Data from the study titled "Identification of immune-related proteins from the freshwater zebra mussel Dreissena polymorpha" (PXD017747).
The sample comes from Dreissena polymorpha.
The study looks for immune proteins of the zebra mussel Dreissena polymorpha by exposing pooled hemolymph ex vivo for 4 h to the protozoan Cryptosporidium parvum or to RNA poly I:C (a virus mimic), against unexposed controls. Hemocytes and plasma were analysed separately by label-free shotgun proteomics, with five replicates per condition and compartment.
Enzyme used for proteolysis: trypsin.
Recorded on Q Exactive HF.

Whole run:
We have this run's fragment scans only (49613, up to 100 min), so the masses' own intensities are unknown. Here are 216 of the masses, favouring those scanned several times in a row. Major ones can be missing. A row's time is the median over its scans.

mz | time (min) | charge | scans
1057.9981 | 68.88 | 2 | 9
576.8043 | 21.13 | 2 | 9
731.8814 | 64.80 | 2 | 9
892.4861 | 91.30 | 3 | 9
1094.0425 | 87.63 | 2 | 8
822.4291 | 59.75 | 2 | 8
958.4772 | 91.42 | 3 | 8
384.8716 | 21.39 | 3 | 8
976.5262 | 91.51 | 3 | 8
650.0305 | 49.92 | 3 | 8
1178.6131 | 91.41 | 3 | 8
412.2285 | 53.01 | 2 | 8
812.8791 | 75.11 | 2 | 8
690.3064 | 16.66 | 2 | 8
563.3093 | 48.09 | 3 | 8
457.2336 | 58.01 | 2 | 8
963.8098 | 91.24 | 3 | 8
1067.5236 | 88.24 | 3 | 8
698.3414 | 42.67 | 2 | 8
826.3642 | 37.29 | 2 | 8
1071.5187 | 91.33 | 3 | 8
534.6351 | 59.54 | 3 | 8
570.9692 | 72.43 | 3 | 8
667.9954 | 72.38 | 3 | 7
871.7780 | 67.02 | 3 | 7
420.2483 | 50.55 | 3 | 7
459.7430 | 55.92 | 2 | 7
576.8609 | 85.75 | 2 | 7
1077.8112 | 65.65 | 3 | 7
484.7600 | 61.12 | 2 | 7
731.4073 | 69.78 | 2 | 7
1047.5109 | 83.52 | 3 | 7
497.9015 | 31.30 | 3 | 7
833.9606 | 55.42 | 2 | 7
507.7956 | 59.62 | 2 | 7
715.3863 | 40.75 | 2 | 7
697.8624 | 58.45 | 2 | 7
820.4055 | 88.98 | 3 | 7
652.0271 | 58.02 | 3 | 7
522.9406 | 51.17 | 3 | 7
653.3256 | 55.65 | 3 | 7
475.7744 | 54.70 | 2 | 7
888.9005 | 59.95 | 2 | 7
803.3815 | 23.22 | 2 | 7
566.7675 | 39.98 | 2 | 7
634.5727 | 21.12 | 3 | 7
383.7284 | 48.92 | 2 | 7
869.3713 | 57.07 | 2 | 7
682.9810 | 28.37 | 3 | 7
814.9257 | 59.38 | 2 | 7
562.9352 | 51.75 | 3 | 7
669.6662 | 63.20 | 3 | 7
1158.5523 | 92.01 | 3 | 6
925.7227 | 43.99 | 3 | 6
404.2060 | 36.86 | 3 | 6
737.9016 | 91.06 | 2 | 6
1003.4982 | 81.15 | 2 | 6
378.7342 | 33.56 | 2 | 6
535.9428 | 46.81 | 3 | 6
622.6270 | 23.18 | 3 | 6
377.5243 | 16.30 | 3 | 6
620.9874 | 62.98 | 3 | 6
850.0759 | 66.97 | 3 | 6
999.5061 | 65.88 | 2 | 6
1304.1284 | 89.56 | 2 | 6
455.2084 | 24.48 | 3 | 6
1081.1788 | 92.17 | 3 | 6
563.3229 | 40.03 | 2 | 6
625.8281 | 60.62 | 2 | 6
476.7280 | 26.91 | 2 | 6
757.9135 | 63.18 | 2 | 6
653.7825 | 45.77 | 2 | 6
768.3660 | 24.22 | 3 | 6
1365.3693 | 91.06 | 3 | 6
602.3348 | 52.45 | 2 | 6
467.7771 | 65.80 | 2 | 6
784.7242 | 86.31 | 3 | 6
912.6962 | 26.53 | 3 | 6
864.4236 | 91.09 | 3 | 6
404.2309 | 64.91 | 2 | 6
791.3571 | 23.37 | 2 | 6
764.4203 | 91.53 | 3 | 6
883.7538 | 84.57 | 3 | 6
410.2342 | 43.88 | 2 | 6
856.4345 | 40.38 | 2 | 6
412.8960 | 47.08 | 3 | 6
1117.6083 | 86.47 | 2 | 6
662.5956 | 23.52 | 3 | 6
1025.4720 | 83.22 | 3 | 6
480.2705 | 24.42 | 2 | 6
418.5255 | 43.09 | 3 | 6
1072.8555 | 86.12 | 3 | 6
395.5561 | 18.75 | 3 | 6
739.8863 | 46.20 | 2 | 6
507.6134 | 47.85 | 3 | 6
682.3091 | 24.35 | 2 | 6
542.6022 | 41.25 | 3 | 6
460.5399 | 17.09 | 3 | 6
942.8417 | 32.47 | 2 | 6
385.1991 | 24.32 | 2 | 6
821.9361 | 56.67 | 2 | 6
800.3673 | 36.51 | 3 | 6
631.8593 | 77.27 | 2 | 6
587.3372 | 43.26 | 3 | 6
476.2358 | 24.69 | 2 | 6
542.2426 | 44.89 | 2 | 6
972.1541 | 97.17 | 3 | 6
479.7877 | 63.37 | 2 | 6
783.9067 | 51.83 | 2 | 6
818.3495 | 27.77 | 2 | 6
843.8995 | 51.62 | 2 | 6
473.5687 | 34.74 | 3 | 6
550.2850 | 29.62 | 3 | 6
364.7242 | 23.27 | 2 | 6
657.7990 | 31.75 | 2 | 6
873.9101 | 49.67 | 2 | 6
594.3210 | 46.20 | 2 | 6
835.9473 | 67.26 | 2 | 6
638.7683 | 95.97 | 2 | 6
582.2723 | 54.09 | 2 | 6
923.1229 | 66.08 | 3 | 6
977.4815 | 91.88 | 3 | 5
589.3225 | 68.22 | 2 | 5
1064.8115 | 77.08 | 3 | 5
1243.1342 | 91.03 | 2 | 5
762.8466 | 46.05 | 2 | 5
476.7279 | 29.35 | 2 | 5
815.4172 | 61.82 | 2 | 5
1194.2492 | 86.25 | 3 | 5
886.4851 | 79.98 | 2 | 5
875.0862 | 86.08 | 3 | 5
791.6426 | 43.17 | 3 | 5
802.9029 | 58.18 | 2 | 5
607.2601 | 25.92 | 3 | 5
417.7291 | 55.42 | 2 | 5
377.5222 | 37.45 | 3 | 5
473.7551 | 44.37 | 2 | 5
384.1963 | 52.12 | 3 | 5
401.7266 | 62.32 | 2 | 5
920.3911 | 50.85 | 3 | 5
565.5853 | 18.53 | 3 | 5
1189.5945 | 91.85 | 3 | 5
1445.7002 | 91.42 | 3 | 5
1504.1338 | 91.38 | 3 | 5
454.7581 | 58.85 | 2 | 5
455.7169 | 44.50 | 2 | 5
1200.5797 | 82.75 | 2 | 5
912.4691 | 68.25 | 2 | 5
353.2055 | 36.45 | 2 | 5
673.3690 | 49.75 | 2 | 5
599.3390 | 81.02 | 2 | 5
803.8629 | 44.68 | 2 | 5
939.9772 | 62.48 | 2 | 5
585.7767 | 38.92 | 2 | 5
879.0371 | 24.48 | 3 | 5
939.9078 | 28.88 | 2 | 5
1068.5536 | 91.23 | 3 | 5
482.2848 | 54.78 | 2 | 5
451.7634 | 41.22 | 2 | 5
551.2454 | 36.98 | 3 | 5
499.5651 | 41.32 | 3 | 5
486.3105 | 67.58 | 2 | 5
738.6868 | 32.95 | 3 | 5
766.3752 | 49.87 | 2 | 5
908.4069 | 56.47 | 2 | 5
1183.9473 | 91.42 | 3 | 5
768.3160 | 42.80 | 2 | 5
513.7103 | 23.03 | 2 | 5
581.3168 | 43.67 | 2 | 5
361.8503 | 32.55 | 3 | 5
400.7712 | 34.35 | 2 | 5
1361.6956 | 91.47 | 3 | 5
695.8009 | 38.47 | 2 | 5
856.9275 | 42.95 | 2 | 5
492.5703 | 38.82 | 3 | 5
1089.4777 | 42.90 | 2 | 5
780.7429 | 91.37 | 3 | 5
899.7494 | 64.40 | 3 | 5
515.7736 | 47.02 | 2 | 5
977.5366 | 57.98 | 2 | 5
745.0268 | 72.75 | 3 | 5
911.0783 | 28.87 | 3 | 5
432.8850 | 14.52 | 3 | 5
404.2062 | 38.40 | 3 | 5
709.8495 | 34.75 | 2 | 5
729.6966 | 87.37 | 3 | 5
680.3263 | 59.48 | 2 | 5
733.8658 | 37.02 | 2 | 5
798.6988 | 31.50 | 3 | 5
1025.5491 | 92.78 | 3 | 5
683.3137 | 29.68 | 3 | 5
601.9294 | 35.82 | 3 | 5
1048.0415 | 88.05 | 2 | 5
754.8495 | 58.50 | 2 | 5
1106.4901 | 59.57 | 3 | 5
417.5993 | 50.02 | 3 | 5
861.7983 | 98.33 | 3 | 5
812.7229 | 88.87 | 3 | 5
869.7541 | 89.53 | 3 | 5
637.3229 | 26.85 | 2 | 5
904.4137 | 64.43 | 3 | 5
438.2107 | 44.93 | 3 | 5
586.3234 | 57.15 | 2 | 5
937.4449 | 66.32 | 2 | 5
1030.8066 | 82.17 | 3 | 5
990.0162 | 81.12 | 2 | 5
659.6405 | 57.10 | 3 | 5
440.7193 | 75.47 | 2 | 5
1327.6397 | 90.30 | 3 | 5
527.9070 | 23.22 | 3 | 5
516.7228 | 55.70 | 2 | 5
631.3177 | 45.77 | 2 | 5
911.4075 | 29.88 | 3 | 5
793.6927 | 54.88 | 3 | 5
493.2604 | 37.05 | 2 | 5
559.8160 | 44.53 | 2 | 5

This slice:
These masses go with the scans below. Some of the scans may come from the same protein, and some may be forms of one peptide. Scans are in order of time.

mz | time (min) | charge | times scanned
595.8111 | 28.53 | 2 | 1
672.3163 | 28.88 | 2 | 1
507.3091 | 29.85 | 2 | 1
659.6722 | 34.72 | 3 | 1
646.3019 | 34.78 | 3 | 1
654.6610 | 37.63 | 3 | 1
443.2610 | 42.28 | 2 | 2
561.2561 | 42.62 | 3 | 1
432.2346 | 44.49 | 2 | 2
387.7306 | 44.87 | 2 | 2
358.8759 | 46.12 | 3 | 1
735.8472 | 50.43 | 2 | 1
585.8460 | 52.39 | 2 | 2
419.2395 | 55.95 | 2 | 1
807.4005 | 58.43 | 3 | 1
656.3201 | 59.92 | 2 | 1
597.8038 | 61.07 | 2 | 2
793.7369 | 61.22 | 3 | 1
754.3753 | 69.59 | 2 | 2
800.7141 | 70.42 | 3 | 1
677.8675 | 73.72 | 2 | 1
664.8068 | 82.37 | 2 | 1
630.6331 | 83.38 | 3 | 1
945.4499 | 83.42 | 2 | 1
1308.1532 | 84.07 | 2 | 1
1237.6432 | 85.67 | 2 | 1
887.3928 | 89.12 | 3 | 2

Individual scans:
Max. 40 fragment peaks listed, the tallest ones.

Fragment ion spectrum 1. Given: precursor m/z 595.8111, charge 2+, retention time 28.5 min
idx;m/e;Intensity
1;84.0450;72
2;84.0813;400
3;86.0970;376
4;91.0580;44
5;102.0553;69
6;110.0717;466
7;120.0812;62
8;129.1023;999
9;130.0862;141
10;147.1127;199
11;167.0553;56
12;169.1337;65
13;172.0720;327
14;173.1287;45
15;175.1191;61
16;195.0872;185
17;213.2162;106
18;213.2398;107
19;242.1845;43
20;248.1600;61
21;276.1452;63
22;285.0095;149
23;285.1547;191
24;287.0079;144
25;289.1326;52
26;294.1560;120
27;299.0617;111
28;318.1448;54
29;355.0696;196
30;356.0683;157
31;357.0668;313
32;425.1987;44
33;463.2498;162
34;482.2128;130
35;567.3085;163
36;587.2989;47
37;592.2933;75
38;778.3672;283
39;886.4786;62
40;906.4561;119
Peak labels:
y1: 147.1127
y2: 248.1600
y4: 463.2498
y5: 592.2933
y6: 778.3672
y7: 906.4561
b2: 172.0720
b3: 285.1547
y1-H2O: 129.1023
y1-NH3: 130.0862
p-NH3^2: 587.2989
imm E-H2O: 84.0450
imm K-NH3: 84.0813
imm L/I: 86.0970
imm E: 102.0553
Plausible peptides:
#1 NGLKWETNTK, 0.99
Protein: Uncharacterized protein (DPMN_105037, A0A9D4HGB3)

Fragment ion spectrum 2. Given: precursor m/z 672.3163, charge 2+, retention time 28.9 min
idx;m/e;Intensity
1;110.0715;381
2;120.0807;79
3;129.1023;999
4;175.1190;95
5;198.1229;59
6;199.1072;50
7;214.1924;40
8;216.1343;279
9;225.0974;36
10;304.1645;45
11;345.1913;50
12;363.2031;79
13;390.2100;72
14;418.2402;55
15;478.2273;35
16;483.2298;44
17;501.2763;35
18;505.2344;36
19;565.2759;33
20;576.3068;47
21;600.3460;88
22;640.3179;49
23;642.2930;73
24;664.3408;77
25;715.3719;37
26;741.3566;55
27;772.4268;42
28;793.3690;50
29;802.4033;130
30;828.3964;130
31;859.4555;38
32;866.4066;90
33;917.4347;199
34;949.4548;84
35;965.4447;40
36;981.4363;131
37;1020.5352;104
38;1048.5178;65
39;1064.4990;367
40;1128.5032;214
Peak labels:
y1: 175.1190
y4: 418.2402
y5: 565.2759
y6: 664.3408
y8: 866.4066
y9: 981.4363
y10: 1128.5032
b2: 216.1343
b3: 363.2031
b4: 478.2273
y5-CH4SO: 501.2763
y6-CH4SO: 600.3460
y7-CH4SO: 715.3719
y8-CH4SO: 802.4033
y9-CH4SO: 917.4347
y10-CH4SO: 1064.4990
b2-H2O: 198.1229
b2-NH3: 199.1072
b3-H2O: 345.1913
p-CH4SO^2: 640.3179
imm F: 120.0807
Plausible peptides:
#1 SKFDSDVM(ox)GVSR, 0.99
Protein: Uncharacterized protein (DPMN_105037, A0A9D4HGB3)

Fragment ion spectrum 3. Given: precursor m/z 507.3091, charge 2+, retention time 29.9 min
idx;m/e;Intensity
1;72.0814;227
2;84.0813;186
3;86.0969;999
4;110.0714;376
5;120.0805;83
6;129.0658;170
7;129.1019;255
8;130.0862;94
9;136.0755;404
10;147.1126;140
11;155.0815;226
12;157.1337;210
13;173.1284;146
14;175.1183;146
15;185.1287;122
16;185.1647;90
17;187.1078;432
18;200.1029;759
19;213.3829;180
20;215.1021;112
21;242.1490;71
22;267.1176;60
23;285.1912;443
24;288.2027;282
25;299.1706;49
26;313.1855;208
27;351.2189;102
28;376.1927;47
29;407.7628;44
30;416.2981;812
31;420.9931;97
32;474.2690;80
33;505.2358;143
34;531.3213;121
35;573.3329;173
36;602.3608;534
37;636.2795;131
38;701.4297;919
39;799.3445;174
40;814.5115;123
Peak labels:
y1: 147.1126
y3: 416.2981
y4: 531.3213
y5: 602.3608
y6: 701.4297
y6^2: 351.2189
y7: 814.5115
y7^2: 407.7628
b2: 129.0658
b3: 200.1029
b4: 313.1855
y1-H2O: 129.1019
y1-NH3: 130.0862
a4: 285.1912
int(AI-CO): 157.1337
int(AI): 185.1287
int(GAI): 242.1490
imm V: 72.0814
imm K-NH3: 84.0813
imm L/I: 86.0969
Plausible peptides:
#1 AGAIVADIRK, 0.99
Protein: Elongation factor EFG domain-containing protein (DPMN_107684, A0A9D4QL98)

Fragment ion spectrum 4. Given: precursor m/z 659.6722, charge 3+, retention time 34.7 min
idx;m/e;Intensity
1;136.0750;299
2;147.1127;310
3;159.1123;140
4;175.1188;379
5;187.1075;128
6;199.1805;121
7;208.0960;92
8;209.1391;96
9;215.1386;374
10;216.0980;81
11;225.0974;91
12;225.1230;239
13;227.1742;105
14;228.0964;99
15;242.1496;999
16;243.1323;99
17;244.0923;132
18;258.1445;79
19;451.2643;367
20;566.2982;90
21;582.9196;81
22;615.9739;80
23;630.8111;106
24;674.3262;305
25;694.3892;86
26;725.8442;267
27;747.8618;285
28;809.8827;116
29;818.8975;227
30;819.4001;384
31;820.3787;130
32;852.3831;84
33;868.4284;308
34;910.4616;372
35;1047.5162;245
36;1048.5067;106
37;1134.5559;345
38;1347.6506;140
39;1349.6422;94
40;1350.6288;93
Peak labels:
y1: 175.1188
y3: 451.2643
y4: 566.2982
y5: 694.3892
y7: 910.4616
y8: 1047.5162
y9: 1134.5559
y11: 1349.6422
y12^2: 725.8442
y14^2: 818.8975
y15^2: 868.4284
b2: 242.1496
y14-H2O^2: 809.8827
b2-NH3: 225.1230
int(VS-CO): 159.1123
int(VS): 187.1075
int(SQ): 216.0980
int(SH): 225.0974
int(EK): 258.1445
imm Y: 136.0750
y14^2 isotope: 819.4001
Plausible peptides:
#1 LQVSVTSQSHSEKDIYR, 0.99
Protein: Beta-glucuronidase (DPMN_007002, A0A9D4MWH5)

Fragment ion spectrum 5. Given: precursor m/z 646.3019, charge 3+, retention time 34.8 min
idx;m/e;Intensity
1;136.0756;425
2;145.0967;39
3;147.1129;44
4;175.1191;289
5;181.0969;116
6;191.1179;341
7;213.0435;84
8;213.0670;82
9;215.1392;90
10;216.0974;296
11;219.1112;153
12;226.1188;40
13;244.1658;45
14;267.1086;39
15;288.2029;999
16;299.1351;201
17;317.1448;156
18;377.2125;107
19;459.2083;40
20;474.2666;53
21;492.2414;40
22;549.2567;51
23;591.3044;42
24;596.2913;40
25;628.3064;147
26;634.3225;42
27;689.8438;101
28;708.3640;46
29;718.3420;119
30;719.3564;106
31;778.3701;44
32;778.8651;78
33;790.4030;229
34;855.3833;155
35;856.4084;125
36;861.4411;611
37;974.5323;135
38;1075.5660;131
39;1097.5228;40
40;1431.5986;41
Peak labels:
y1: 175.1191
y2: 288.2029
y4: 474.2666
y6: 718.3420
y7: 855.3833
y8^2: 492.2414
y9: 1097.5228
y11^2: 634.3225
y13^2: 778.3701
b2: 219.1112
y12-NH3^2: 689.8438
a2: 191.1179
int(HE): 267.1086
imm Y: 136.0756
y13^2 isotope: 778.8651
Plausible peptides:
#1 AFYC(cam)QGINKHEDADIR, 0.99
Protein: Beta-glucuronidase (DPMN_007002, A0A9D4MWH5)

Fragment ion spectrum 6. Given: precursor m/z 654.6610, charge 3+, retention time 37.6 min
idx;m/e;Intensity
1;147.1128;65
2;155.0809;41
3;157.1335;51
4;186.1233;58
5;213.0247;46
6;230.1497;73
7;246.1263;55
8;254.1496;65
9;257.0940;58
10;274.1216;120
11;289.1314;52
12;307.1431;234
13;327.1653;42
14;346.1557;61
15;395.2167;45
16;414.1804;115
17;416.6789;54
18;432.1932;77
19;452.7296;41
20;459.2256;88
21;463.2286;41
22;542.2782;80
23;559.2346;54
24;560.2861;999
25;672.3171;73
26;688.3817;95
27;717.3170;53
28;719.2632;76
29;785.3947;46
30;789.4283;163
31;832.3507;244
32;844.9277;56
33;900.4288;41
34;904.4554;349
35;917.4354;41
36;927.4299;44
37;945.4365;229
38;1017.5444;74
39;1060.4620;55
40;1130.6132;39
Peak labels:
y1: 147.1128
y2: 307.1431
y4: 463.2286
y5: 560.2861
y6: 688.3817
y7: 789.4283
y7^2: 395.2167
y8: 904.4554
y8^2: 452.7296
y9: 1017.5444
y10: 1130.6132
y15^2: 844.9277
b2: 274.1216
b6: 717.3170
b7: 832.3507
b7^2: 416.6789
b8: 945.4365
y2-H2O: 289.1314
b8-H2O: 927.4299
a2: 246.1263
a8: 917.4354
int(PG): 155.0809
int(GK): 186.1233
int(TK): 230.1497
int(PGV): 254.1496
int(C(cam)GK): 346.1557
int(PGVC(cam)): 414.1804
Plausible peptides:
#1 LC(cam)GKEEDLIDTKPGVC(cam)K, 0.75

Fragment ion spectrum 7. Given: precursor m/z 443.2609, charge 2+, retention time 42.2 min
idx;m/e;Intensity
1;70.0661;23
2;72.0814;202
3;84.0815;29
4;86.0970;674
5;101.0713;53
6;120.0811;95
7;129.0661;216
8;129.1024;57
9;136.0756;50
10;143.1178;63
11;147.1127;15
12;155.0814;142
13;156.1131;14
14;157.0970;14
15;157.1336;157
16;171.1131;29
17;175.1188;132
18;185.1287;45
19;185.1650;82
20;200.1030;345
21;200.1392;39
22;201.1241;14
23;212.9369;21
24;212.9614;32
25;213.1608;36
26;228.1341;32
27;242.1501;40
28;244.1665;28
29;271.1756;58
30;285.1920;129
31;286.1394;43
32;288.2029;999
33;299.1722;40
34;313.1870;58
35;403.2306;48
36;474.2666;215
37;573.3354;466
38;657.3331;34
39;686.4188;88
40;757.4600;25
Against scan 3, this peptide measures about 128.10 Da lighter. The peaks in common include that scan's b2, b3 and b4. Shifted by that mass: scan 3's y3 to 288.2029 (y2 here), y4 to 403.2306 (y3 here), y5 to 474.2666 (y4 here), y6 to 573.3354 (y5 here), y7 to 686.4188 (y6 here).
Peak labels:
y1: 175.1188
y2: 288.2029
y3: 403.2306
y4: 474.2666
y5: 573.3354
y6: 686.4188
y7: 757.4600
b2: 129.0661
b3: 200.1030
b4: 313.1870
y2-NH3: 271.1756
a2: 101.0713
a4: 285.1920
int(VA-CO): 143.1178
int(AI-CO): 157.1336
int(VA): 171.1131
int(AI): 185.1287
int(IV-CO): 185.1650
int(IV): 213.1608
int(GAI): 242.1501
int(VAD): 286.1394
imm V: 72.0814
imm L/I: 86.0970
Plausible peptides:
#1 AGAIVADIR, 0.99
Protein: Elongation factor EFG domain-containing protein (DPMN_107684, A0A9D4QL98)

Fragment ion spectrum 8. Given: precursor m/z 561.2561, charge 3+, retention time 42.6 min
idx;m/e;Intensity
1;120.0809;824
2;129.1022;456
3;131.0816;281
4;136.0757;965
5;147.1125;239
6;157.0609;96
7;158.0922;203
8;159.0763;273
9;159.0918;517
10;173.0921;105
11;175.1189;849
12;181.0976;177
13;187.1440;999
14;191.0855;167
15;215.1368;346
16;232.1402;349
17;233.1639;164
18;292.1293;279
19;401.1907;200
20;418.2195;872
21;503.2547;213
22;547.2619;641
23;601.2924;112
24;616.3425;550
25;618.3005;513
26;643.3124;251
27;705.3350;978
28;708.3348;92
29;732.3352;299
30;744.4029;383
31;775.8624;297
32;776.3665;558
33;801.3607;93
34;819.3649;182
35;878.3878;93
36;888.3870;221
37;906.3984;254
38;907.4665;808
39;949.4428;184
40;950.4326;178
Peak labels:
y1: 175.1189
y2: 232.1402
y3: 418.2195
y4: 547.2619
y5: 618.3005
y6: 705.3350
y7: 776.3665
y9: 950.4326
y14^2: 775.8624
b6: 732.3352
b7: 819.3649
b8: 906.3984
y1-NH3: 158.0922
y3-NH3: 401.1907
b7-H2O: 801.3607
b8-H2O: 888.3870
a2: 191.0855
int(SA-CO): 131.0816
int(SA): 159.0763
imm W: 159.0918
Plausible peptides:
#1 MSDRLESSASAEWGR, 0.99
Protein: Uncharacterized protein (DPMN_105037, A0A9D4HGB3)

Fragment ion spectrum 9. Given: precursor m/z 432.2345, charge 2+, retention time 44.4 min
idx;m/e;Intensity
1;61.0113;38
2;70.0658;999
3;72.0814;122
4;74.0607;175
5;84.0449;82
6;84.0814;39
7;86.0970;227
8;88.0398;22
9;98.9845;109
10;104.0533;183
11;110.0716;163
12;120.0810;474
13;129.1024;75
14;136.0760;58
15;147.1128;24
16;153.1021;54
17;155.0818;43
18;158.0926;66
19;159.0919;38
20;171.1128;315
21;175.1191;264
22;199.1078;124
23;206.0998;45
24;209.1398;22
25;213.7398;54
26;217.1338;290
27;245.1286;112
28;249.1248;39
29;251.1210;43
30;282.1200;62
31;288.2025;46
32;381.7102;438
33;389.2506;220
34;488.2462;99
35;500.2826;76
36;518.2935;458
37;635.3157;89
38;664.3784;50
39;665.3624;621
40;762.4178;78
Peak labels:
y1: 175.1191
y2: 288.2025
y3: 389.2506
y4: 518.2935
y5: 665.3624
y6: 762.4178
y6^2: 381.7102
b2: 199.1078
y1-NH3: 158.0926
y4-H2O: 500.2826
a1: 74.0607
a2: 171.1128
int(PF-CO): 217.1338
int(PF): 245.1286
imm P: 70.0658
imm E-H2O: 84.0449
imm L/I: 86.0970
imm F: 120.0810
Plausible peptides:
#1 TPFETLR, 0.99
Protein: Uncharacterized protein (DPMN_105037, A0A9D4HGB3)

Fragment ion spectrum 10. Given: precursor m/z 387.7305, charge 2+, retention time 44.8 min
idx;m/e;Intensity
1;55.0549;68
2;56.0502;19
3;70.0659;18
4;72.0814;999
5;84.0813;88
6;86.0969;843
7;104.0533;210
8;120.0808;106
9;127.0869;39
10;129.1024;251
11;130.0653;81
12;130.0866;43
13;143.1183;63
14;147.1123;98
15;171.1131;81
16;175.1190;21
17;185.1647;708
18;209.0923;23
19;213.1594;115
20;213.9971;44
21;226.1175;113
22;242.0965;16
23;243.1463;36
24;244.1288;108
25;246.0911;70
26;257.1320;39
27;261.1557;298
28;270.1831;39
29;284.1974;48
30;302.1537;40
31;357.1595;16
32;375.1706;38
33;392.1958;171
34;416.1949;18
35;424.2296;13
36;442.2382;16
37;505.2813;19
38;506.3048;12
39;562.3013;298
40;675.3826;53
Peak labels:
y1: 147.1123
y2: 261.1557
y3: 392.1958
y4: 505.2813
y5: 562.3013
y6: 675.3826
b2: 213.1594
b3: 270.1831
y1-H2O: 129.1024
y1-NH3: 130.0866
y2-H2O: 243.1463
y2-NH3: 244.1288
y3-NH3: 375.1706
a2: 185.1647
int(LG-CO): 143.1183
int(LG): 171.1131
int(MN): 246.0911
int(LGL): 284.1974
int(GLM): 302.1537
int(GLMN): 416.1949
imm V: 72.0814
imm K-NH3: 84.0813
imm L/I: 86.0969
imm M: 104.0533
Plausible peptides:
#1 VLGLMNK, 0.95
Protein: Uncharacterized protein (DPMN_105037, A0A9D4HGB3)

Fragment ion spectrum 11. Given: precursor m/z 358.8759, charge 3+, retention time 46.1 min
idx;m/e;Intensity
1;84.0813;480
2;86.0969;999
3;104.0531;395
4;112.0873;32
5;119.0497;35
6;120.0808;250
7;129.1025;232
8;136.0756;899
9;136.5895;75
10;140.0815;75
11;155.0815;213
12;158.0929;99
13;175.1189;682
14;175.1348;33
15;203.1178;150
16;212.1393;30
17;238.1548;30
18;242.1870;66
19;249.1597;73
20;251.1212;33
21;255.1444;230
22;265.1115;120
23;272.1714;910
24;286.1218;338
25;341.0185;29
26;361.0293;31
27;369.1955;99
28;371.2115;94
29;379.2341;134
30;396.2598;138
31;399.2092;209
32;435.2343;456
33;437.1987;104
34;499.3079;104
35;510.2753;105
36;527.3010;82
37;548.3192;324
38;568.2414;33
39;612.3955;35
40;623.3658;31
Peak labels:
y1: 175.1189
y2: 272.1714
y2^2: 136.5895
y3: 435.2343
y4: 548.3192
b2: 242.1870
b4: 396.2598
b5: 527.3010
y1-NH3: 158.0929
y2-NH3: 255.1444
b4-NH3: 379.2341
b5-NH3: 510.2753
a5: 499.3079
int(PG): 155.0815
int(PGM): 286.1218
int(LPGM): 399.2092
imm K-NH3: 84.0813
imm L/I: 86.0969
imm M: 104.0531
imm R-NH3: 112.0873
imm Y: 136.0756
Plausible peptides:
#1 KLPGMLYPR, 0.99
Protein: Beta-glucuronidase (DPMN_007002, A0A9D4MWH5)

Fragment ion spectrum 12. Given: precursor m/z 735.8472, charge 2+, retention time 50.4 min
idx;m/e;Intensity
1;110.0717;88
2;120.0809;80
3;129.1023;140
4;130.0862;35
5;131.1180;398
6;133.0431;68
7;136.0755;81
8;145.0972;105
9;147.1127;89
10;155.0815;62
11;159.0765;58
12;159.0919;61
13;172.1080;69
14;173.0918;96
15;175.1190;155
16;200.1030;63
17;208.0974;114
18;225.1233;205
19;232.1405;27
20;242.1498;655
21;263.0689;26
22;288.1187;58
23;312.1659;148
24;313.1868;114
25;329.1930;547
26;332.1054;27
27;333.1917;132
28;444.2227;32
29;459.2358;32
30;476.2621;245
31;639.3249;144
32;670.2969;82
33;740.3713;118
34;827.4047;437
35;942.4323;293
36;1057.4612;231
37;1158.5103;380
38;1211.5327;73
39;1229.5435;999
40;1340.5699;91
Peak labels:
y1: 175.1190
y2: 232.1405
y3: 329.1930
y4: 476.2621
y5: 639.3249
y6: 740.3713
y7: 827.4047
y8: 942.4323
y9: 1057.4612
y10: 1158.5103
y11: 1229.5435
b2: 242.1498
b3: 313.1868
y3-NH3: 312.1659
y4-NH3: 459.2358
y11-H2O: 1211.5327
y12-NH3: 1340.5699
y12-H2O^2: 670.2969
b2-NH3: 225.1233
int(AT-CO): 145.0972
int(PG): 155.0815
int(QA-CO): 172.1080
int(AT): 173.0918
int(QA): 200.1030
int(ATD): 288.1187
imm F: 120.0809
imm Y: 136.0755
Plausible peptides:
#1 IQATDDSTYFPGR, 0.99
Protein: Phenylalanyl tRNA synthetase beta chain core domain-containing protein (DPMN_130578, A0A9D4H7U7)

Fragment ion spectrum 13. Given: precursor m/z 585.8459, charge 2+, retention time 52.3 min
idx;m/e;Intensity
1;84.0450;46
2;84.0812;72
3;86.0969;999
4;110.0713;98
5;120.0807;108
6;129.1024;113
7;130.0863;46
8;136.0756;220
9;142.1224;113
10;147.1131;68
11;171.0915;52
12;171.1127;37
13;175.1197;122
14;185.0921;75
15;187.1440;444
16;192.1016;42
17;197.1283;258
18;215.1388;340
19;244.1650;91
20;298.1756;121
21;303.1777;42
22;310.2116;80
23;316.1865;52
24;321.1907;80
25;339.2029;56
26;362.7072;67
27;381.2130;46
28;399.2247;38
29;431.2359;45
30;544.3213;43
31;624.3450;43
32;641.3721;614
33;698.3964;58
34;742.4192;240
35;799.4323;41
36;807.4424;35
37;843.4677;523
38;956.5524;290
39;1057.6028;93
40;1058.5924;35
Peak labels:
y1: 175.1197
y3: 303.1777
y4: 431.2359
y5: 544.3213
y6: 641.3721
y6^2: 321.1907
y7: 742.4192
y8: 843.4677
y9: 956.5524
y10: 1057.6028
b2: 215.1388
y6-NH3: 624.3450
y7-H2O^2: 362.7072
b2-H2O: 197.1283
b3-H2O: 310.2116
a2: 187.1440
int(TIT-H2O): 298.1756
int(TIT): 316.1865
int(PIQ): 339.2029
imm Q-NH3: 84.0450
imm L/I: 86.0969
Plausible peptides:
#1 ITITTPIQGAR, 0.99
Protein: Uncharacterized protein (DPMN_105037, A0A9D4HGB3)

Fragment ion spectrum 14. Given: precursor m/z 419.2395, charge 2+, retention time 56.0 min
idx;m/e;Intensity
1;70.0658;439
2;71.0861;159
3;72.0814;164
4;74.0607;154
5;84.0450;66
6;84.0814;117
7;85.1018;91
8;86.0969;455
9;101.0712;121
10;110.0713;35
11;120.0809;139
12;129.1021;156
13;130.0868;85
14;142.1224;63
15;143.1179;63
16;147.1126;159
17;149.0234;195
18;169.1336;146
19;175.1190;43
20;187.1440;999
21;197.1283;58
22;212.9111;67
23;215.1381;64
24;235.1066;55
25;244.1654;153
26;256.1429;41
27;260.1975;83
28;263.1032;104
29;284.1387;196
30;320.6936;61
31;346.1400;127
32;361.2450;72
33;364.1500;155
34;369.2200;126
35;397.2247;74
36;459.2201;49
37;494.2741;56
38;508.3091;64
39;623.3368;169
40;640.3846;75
Peak labels:
y1: 147.1126
y2: 260.1975
y3: 361.2450
y4: 508.3091
y5: 623.3368
b2: 215.1381
y1-H2O: 129.1021
y1-NH3: 130.0868
b2-H2O: 197.1283
b4-H2O: 459.2201
a1: 74.0607
a2: 187.1440
int(DF-CO): 235.1066
int(DF): 263.1032
int(DFT-H2O): 346.1400
int(DFT): 364.1500
imm K-NH3: 84.0814
imm L/I: 86.0969
imm F: 120.0809
Plausible peptides:
#1 TIDFTIK, 0.85
Protein: Uncharacterized protein (DPMN_105037, A0A9D4HGB3)

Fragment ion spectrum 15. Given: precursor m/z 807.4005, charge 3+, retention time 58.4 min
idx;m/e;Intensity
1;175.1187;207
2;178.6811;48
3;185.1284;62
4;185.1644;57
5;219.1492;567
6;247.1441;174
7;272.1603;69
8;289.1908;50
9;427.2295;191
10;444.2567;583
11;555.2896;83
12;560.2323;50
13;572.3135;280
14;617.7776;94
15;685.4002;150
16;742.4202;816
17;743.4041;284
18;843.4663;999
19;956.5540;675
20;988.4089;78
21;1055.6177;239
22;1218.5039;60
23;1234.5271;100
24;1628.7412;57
Peak labels:
y1: 175.1187
y4: 444.2567
y5: 572.3135
y6: 685.4002
y7: 742.4202
y8: 843.4663
y9: 956.5540
y10: 1055.6177
b2: 247.1441
b11: 1234.5271
b11^2: 617.7776
y4-NH3: 427.2295
y5-NH3: 555.2896
b5-NH3: 560.2323
a2: 219.1492
int(ITG): 272.1603
Plausible peptides:
#1 FVDTNDGNKNEMVITGLQPATR, 0.90
Protein: Fibronectin type-III domain-containing protein (DPMN_105112, A0A9D4HCR4)

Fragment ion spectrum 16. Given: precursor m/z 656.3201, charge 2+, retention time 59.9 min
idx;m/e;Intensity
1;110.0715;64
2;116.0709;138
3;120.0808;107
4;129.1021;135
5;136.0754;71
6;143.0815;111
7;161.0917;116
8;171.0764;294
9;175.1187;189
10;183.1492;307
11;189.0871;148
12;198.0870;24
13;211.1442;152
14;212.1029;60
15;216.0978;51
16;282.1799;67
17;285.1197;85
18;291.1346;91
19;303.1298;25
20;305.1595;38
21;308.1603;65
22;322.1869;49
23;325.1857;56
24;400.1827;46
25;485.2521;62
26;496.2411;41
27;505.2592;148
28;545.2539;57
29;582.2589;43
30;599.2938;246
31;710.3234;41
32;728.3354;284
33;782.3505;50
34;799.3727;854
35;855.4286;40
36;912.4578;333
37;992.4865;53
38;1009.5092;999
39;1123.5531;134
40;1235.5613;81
Peak labels:
y1: 175.1187
y2: 322.1869
y3: 485.2521
y4: 599.2938
y5: 728.3354
y6: 799.3727
y7: 912.4578
y8: 1009.5092
y8^2: 505.2592
y9: 1123.5531
b2: 189.0871
b3: 303.1298
b4: 400.1827
y2-NH3: 305.1595
y5-H2O: 710.3234
y6-NH3: 782.3505
y8-NH3: 992.4865
b2-H2O: 171.0764
b3-H2O: 285.1197
b5-NH3: 496.2411
a2: 161.0917
int(PL-CO): 183.1492
int(TN-H2O): 198.0870
int(PL): 211.1442
int(NP): 212.1029
int(TN): 216.0978
int(PLA): 282.1799
int(NPL): 325.1857
imm F: 120.0808
imm Y: 136.0754
Plausible peptides:
#1 STNPLAENYFR, 0.99
Protein: Beta-glucuronidase (DPMN_007002, A0A9D4MWH5)

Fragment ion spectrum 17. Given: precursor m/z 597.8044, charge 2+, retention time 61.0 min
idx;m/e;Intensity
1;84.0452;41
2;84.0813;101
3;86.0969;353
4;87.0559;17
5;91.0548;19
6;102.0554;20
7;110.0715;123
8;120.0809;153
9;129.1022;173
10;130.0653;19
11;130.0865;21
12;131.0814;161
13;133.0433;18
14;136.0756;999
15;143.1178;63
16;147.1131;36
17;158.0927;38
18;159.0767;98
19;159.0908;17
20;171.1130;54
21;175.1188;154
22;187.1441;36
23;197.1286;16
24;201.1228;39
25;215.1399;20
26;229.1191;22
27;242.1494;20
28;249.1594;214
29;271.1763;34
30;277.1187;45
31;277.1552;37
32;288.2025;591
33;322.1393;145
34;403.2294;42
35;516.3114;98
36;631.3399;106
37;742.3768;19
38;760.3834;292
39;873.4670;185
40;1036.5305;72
Peak labels:
y1: 175.1188
y2: 288.2025
y3: 403.2294
y4: 516.3114
y5: 631.3399
y6: 760.3834
y7: 873.4670
y8: 1036.5305
b2: 159.0767
b3: 322.1393
y1-NH3: 158.0927
y2-NH3: 271.1763
y6-H2O: 742.3768
a2: 131.0814
int(DI-CO): 201.1228
int(DI): 229.1191
int(YI-CO): 249.1594
int(YI): 277.1552
imm E-H2O: 84.0452
imm L/I: 86.0969
imm E: 102.0554
imm Y: 136.0756
Plausible peptides:
#1 SAYIEDIDIR, 0.99
Protein: Beta-glucuronidase (DPMN_007002, A0A9D4MWH5)

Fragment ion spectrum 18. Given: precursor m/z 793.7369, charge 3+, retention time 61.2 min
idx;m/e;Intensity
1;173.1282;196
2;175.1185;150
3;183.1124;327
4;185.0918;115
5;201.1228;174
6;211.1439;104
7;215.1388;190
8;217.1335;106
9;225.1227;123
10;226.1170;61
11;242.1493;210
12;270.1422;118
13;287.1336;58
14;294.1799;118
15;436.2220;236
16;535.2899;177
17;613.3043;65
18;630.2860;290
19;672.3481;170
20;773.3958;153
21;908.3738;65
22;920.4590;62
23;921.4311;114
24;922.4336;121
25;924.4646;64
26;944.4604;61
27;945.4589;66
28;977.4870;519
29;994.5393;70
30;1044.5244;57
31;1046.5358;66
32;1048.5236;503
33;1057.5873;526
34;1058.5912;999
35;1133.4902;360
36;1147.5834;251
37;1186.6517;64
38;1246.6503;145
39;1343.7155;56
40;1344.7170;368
Peak labels:
y4: 436.2220
y5: 535.2899
y6: 672.3481
y7: 773.3958
y8: 920.4590
y9: 977.4870
y10: 1048.5236
y11: 1147.5834
y12: 1246.6503
y17^2: 924.4646
y19^2: 1046.5358
b2: 201.1228
b2-H2O: 183.1124
b3-H2O: 270.1422
a2: 173.1282
int(SP): 185.0918
Plausible peptides:
#1 VTSPFTENKEVVAGFTHVGTMK, 0.99
Protein: Uncharacterized protein (DPMN_105037, A0A9D4HGB3)

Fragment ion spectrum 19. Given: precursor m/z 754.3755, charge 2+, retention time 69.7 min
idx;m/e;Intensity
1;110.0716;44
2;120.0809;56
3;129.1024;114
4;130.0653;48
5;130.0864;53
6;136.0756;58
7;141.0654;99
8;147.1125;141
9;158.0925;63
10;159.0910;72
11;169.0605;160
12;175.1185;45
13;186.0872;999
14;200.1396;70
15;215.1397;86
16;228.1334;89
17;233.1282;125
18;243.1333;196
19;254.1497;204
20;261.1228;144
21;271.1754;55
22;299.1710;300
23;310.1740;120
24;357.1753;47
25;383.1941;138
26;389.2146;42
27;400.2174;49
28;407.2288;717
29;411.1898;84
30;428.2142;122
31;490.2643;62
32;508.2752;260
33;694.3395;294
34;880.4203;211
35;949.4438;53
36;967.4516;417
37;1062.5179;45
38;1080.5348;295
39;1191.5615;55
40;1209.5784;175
Peak labels:
y1: 147.1125
y2: 310.1740
y3: 407.2288
y4: 508.2752
y6: 694.3395
y7: 880.4203
y8: 967.4516
y9: 1080.5348
y10: 1209.5784
b2: 186.0872
b3: 299.1710
b4: 428.2142
y1-H2O: 129.1024
y1-NH3: 130.0864
y3-H2O: 389.2146
y4-H2O: 490.2643
y8-H2O: 949.4438
y9-H2O: 1062.5179
y10-H2O: 1191.5615
b2-NH3: 169.0605
b4-NH3: 411.1898
a2: 158.0925
a3: 271.1754
a4: 400.2174
int(NL-CO): 200.1396
int(LE-CO): 215.1397
int(NL): 228.1334
int(PY-CO): 233.1282
int(LE): 243.1333
int(PY): 261.1228
int(NLE): 357.1753
imm Y: 136.0756
imm W: 159.0910
Plausible peptides:
#1 ANLELSWGETPYK, 0.99
Protein: Uncharacterized protein (DPMN_105037, A0A9D4HGB3)

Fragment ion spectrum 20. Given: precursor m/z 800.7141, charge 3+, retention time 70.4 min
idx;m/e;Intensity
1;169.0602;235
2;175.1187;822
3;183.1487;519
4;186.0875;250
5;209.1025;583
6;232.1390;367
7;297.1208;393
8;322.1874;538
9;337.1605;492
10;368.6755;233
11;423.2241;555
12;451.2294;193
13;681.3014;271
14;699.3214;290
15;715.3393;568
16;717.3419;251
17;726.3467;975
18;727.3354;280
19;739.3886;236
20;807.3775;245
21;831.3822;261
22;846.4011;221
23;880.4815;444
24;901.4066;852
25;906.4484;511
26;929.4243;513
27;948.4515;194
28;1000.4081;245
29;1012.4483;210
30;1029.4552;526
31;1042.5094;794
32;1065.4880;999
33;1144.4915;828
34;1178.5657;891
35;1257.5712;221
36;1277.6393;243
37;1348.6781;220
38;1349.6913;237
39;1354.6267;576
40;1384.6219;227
Peak labels:
y1: 175.1187
y2: 322.1874
y3: 451.2294
y5: 715.3393
y7: 901.4066
y8: 1029.4552
y9: 1144.4915
y10: 1257.5712
y11: 1354.6267
y12^2: 726.3467
b2: 209.1025
b3: 337.1605
b6: 699.3214
y8-NH3: 1012.4483
y12-H2O^2: 717.3419
b6-H2O: 681.3014
b8-H2O: 929.4243
int(QG): 186.0875
int(PPID): 423.2241
Plausible peptides:
#1 AHQQSFFTPPIDQGETYEFR with an M+2 precursor, 0.99
Protein: Fibronectin type-III domain-containing protein (DPMN_105112, A0A9D4HCR4)

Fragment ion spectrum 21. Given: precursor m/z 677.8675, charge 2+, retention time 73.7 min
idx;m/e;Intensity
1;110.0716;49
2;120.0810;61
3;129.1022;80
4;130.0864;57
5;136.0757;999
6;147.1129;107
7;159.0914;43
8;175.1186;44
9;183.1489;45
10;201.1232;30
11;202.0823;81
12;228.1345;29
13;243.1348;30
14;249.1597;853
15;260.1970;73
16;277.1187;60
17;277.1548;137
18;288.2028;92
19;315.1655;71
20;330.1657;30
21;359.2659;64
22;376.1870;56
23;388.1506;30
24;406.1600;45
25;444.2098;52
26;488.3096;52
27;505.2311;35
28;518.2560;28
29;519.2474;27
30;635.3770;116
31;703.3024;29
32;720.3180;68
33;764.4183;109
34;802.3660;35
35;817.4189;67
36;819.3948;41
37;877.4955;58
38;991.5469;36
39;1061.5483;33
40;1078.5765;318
Peak labels:
y1: 147.1129
y2: 260.1970
y3: 359.2659
y4: 488.3096
y5: 635.3770
y6: 764.4183
y7: 877.4955
y8: 991.5469
y9: 1078.5765
b2: 277.1548
y1-H2O: 129.1022
y1-NH3: 130.0864
y9-NH3: 1061.5483
a2: 249.1597
int(IS): 201.1232
int(SN): 202.0823
int(NL): 228.1345
int(LE): 243.1348
int(EF): 277.1187
int(ISN): 315.1655
int(FEV): 376.1870
int(EFE-H2O): 388.1506
int(EFE): 406.1600
int(SNLE): 444.2098
int(EFEV): 505.2311
int(LEFE): 519.2474
imm F: 120.0810
imm Y: 136.0757
Plausible peptides:
#1 YISNLEFEVIK, 0.99
Protein: Uncharacterized protein (DPMN_105037, A0A9D4HGB3)

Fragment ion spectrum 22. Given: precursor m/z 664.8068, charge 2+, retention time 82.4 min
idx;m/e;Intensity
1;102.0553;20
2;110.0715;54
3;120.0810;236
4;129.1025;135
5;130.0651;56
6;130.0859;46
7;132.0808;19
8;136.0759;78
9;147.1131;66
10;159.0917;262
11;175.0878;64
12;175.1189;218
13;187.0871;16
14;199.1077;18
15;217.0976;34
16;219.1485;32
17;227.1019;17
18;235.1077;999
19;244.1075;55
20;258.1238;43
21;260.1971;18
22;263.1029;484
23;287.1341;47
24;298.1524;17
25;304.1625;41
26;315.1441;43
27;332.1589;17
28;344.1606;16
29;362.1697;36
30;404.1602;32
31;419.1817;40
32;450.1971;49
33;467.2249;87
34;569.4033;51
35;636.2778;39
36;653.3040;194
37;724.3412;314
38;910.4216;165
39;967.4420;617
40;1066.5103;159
Peak labels:
y1: 175.1189
y2: 304.1625
y3: 467.2249
y4: 653.3040
y5: 724.3412
y6: 910.4216
y7: 967.4420
y8: 1066.5103
b2: 263.1029
b3: 362.1697
y2-NH3: 287.1341
y3-NH3: 450.1971
y4-NH3: 636.2778
b3-H2O: 344.1606
a2: 235.1077
int(GW): 244.1075
int(WA): 258.1238
int(GWA): 315.1441
imm E: 102.0553
imm F: 120.0810
imm Y: 136.0759
imm W: 159.0917
Plausible peptides:
#1 DFVGWAWYER, 0.99
Protein: Beta-glucuronidase (DPMN_007002, A0A9D4MWH5)

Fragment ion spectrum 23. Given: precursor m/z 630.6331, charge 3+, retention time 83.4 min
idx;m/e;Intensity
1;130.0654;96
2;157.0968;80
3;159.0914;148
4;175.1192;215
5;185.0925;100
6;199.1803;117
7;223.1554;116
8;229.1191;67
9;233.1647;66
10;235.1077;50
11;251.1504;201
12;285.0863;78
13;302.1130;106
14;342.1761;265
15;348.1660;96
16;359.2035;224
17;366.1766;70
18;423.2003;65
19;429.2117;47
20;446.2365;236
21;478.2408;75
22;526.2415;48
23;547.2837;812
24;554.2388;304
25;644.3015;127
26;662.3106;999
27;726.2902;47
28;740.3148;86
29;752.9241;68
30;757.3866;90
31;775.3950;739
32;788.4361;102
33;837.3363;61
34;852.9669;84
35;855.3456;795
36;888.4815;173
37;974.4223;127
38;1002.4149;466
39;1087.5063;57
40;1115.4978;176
Peak labels:
y1: 175.1192
y3: 359.2035
y4: 446.2365
y5: 547.2837
y6: 662.3106
y7: 775.3950
y8: 888.4815
b2: 251.1504
b3: 366.1766
b4: 423.2003
b5: 554.2388
b6: 740.3148
b7: 855.3456
b8: 1002.4149
b9: 1115.4978
y3-NH3: 342.1761
y4-NH3: 429.2117
y6-H2O: 644.3015
y7-H2O: 757.3866
b3-H2O: 348.1660
b7-H2O: 837.3363
a2: 223.1554
a5: 526.2415
a8: 974.4223
a9: 1087.5063
int(SP-CO): 157.0968
int(SP): 185.0925
int(LD): 229.1191
int(WD): 302.1130
imm W: 159.0914
Plausible peptides:
#1 HLDGMWDFLIDTSPSR, 0.99
Protein: Beta-glucuronidase (DPMN_007002, A0A9D4MWH5)

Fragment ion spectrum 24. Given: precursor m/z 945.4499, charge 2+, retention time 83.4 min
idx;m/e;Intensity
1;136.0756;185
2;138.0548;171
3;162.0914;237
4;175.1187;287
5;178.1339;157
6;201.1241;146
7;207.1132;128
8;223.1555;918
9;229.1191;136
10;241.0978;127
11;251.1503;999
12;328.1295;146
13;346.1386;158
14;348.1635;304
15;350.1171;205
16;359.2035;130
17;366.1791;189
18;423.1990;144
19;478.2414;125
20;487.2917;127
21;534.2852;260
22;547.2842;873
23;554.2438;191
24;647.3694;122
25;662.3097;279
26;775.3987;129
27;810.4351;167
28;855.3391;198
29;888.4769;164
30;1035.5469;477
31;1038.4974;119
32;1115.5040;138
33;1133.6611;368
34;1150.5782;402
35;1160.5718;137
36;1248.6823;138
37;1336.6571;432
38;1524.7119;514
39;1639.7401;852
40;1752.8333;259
The same neutral mass as scan 23, at another charge and at about the same time. Shared peaks include that scan's b7, b9, y1, y3, y5, y6, y7 and y8.
Peak labels:
y1: 175.1187
y3: 359.2035
y5: 547.2842
y6: 662.3097
y7: 775.3987
y8: 888.4769
y9: 1035.5469
y10: 1150.5782
y11: 1336.6571
y13: 1524.7119
y14: 1639.7401
y15: 1752.8333
b2: 251.1503
b3: 366.1791
b4: 423.1990
b5: 554.2438
b7: 855.3391
b9: 1115.5040
b3-H2O: 348.1635
a2: 223.1555
int(LD-CO): 201.1241
int(LD): 229.1191
Plausible peptides:
#1 HLDGMWDFLIDTSPSR, 0.99
Protein: Beta-glucuronidase (DPMN_007002, A0A9D4MWH5)

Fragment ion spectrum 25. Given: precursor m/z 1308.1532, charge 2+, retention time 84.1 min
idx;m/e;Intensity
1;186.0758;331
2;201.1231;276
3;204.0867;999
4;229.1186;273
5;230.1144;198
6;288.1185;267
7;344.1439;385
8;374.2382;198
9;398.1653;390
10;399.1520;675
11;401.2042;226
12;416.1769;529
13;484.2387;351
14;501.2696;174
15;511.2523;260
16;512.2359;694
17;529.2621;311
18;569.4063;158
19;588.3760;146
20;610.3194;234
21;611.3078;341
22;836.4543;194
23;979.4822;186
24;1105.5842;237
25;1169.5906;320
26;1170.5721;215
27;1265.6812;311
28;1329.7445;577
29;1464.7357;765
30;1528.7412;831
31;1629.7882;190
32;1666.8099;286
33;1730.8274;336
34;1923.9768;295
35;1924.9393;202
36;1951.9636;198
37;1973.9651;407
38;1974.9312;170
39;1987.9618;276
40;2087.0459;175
Peak labels:
y3: 374.2382
y5: 588.3760
y7: 836.4543
y10: 1169.5906
y13: 1528.7412
y14: 1629.7882
y15: 1730.8274
y18: 1987.9618
y19: 2087.0459
b2: 230.1144
b4: 416.1769
b5: 529.2621
y10-CH4SO: 1105.5842
y13-CH4SO: 1464.7357
y18-CH4SO: 1923.9768
b4-H2O: 398.1653
b4-NH3: 399.1520
b5-H2O: 511.2523
b5-NH3: 512.2359
b6-H2O: 610.3194
b6-NH3: 611.3078
a5: 501.2696
int(TV): 201.1231
int(DI): 229.1186
int(TAD): 288.1185
int(TADI): 401.2042
Plausible peptides:
#1 QTADIVGTVTTPFDGFETM(ox)TLNLK, 0.90
Protein: Uncharacterized protein (DPMN_105037, A0A9D4HGB3)

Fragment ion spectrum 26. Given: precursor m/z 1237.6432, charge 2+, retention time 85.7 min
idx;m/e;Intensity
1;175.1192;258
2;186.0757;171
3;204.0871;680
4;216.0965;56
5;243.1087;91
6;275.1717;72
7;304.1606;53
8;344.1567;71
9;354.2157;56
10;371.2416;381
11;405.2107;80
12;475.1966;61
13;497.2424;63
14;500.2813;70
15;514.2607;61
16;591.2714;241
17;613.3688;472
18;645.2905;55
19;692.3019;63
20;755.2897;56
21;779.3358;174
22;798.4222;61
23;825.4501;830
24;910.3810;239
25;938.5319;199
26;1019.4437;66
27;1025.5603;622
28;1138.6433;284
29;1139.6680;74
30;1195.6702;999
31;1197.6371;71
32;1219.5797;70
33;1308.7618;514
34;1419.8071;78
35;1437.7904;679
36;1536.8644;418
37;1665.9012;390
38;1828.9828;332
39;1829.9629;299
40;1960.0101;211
Peak labels:
y1: 175.1192
y3: 371.2416
y4: 500.2813
y5: 613.3688
y7: 825.4501
y8: 938.5319
y9: 1025.5603
y10: 1138.6433
y11: 1195.6702
y12: 1308.7618
y13: 1437.7904
y14: 1536.8644
y15: 1665.9012
y16: 1828.9828
y17: 1960.0101
b5: 514.2607
b6: 645.2905
y3-NH3: 354.2157
y13-H2O: 1419.8071
b5-NH3: 497.2424
b9-NH3: 1019.4437
int(TN): 216.0965
int(NQ): 243.1087
int(TNQ): 344.1567
int(TNQM): 475.1966
Plausible peptides:
#1 VATNQMYEVELGLSLPDLEPVR with an M+1 precursor, 0.99
Protein: Uncharacterized protein (DPMN_105037, A0A9D4HGB3)

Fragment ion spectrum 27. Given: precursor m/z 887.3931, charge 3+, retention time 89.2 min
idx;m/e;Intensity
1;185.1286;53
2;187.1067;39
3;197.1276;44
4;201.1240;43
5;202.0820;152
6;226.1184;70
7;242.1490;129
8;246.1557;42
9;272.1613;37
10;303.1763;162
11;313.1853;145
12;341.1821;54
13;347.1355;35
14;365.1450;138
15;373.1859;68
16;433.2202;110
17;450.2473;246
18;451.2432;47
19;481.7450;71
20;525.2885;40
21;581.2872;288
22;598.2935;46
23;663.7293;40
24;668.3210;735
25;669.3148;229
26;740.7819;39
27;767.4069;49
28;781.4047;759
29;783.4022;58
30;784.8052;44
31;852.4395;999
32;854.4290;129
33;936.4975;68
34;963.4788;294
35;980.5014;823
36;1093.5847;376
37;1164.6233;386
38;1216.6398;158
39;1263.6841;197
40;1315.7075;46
Peak labels: none made
Plausible peptides: not identified

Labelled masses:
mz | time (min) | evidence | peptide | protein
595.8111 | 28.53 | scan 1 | NGLKWETNTK | Uncharacterized protein (A0A9D4HGB3)
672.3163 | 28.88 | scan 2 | SKFDSDVM(ox)GVSR | Uncharacterized protein (A0A9D4HGB3)
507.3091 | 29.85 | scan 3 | AGAIVADIRK | Elongation factor EFG domain-containing protein (A0A9D4QL98)
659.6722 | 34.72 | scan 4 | LQVSVTSQSHSEKDIYR | Beta-glucuronidase (A0A9D4MWH5)
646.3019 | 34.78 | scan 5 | AFYC(cam)QGINKHEDADIR | Beta-glucuronidase (A0A9D4MWH5)
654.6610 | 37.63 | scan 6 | LC(cam)GKEEDLIDTKPGVC(cam)K (uncertain) | -
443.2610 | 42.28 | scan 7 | AGAIVADIR | Elongation factor EFG domain-containing protein (A0A9D4QL98)
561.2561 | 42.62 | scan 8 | MSDRLESSASAEWGR | Uncharacterized protein (A0A9D4HGB3)
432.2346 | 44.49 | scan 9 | TPFETLR | Uncharacterized protein (A0A9D4HGB3)
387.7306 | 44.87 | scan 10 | VLGLMNK | Uncharacterized protein (A0A9D4HGB3)
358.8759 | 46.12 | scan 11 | KLPGMLYPR | Beta-glucuronidase (A0A9D4MWH5)
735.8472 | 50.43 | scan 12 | IQATDDSTYFPGR | Phenylalanyl tRNA synthetase beta chain core domain-containing protein (A0A9D4H7U7)
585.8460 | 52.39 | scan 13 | ITITTPIQGAR | Uncharacterized protein (A0A9D4HGB3)
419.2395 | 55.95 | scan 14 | TIDFTIK | Uncharacterized protein (A0A9D4HGB3)
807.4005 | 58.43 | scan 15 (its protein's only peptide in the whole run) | FVDTNDGNKNEMVITGLQPATR | Fibronectin type-III domain-containing protein (A0A9D4HCR4) (rests on one peptide)
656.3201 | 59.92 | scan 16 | STNPLAENYFR | Beta-glucuronidase (A0A9D4MWH5)
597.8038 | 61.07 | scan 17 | SAYIEDIDIR | Beta-glucuronidase (A0A9D4MWH5)
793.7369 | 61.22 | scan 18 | VTSPFTENKEVVAGFTHVGTMK | Uncharacterized protein (A0A9D4HGB3)
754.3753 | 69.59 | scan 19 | ANLELSWGETPYK | Uncharacterized protein (A0A9D4HGB3)
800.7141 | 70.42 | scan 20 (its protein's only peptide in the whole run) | AHQQSFFTPPIDQGETYEFR with an M+2 precursor | Fibronectin type-III domain-containing protein (A0A9D4HCR4) (rests on one peptide)
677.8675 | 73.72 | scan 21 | YISNLEFEVIK | Uncharacterized protein (A0A9D4HGB3)
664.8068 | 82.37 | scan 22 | DFVGWAWYER | Beta-glucuronidase (A0A9D4MWH5)
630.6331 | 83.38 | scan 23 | HLDGMWDFLIDTSPSR | Beta-glucuronidase (A0A9D4MWH5)
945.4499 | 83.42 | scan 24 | HLDGMWDFLIDTSPSR | Beta-glucuronidase (A0A9D4MWH5)
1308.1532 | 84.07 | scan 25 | QTADIVGTVTTPFDGFETM(ox)TLNLK | Uncharacterized protein (A0A9D4HGB3)
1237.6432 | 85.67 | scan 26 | VATNQMYEVELGLSLPDLEPVR with an M+1 precursor | Uncharacterized protein (A0A9D4HGB3)
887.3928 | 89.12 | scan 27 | unassigned | -

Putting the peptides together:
- Scans 1, 2, 8, 9, 10, 13, 14, 18, 19, 21, 25 and 26: 12 peptides of Uncharacterized protein (DPMN_105037, A0A9D4HGB3). These scans cover residues 71-81, 93-114, 223-229, 323-346, 349-363, 391-397, 442-448, 589-601, 620-630, 641-650, 746-757 and 791-812 of its 857 residues.
- Scans 3 and 7: 2 peptides of Elongation factor EFG domain-containing protein (DPMN_107684, A0A9D4QL98). These scans cover residues 99-108 of its 126 residues.
- Scans 4, 5, 11, 16, 17, 22, 23 and 24: 7 peptides of Beta-glucuronidase (DPMN_007002, A0A9D4MWH5). These scans cover residues 28-36, 45-60, 99-108, 225-234, 305-321, 342-357 and 454-464 of its 639 residues.
- Scans 15 and 20: 2 peptides of Fibronectin type-III domain-containing protein (DPMN_105112, A0A9D4HCR4). These scans cover residues 492-513 and 595-614 of its 736 residues.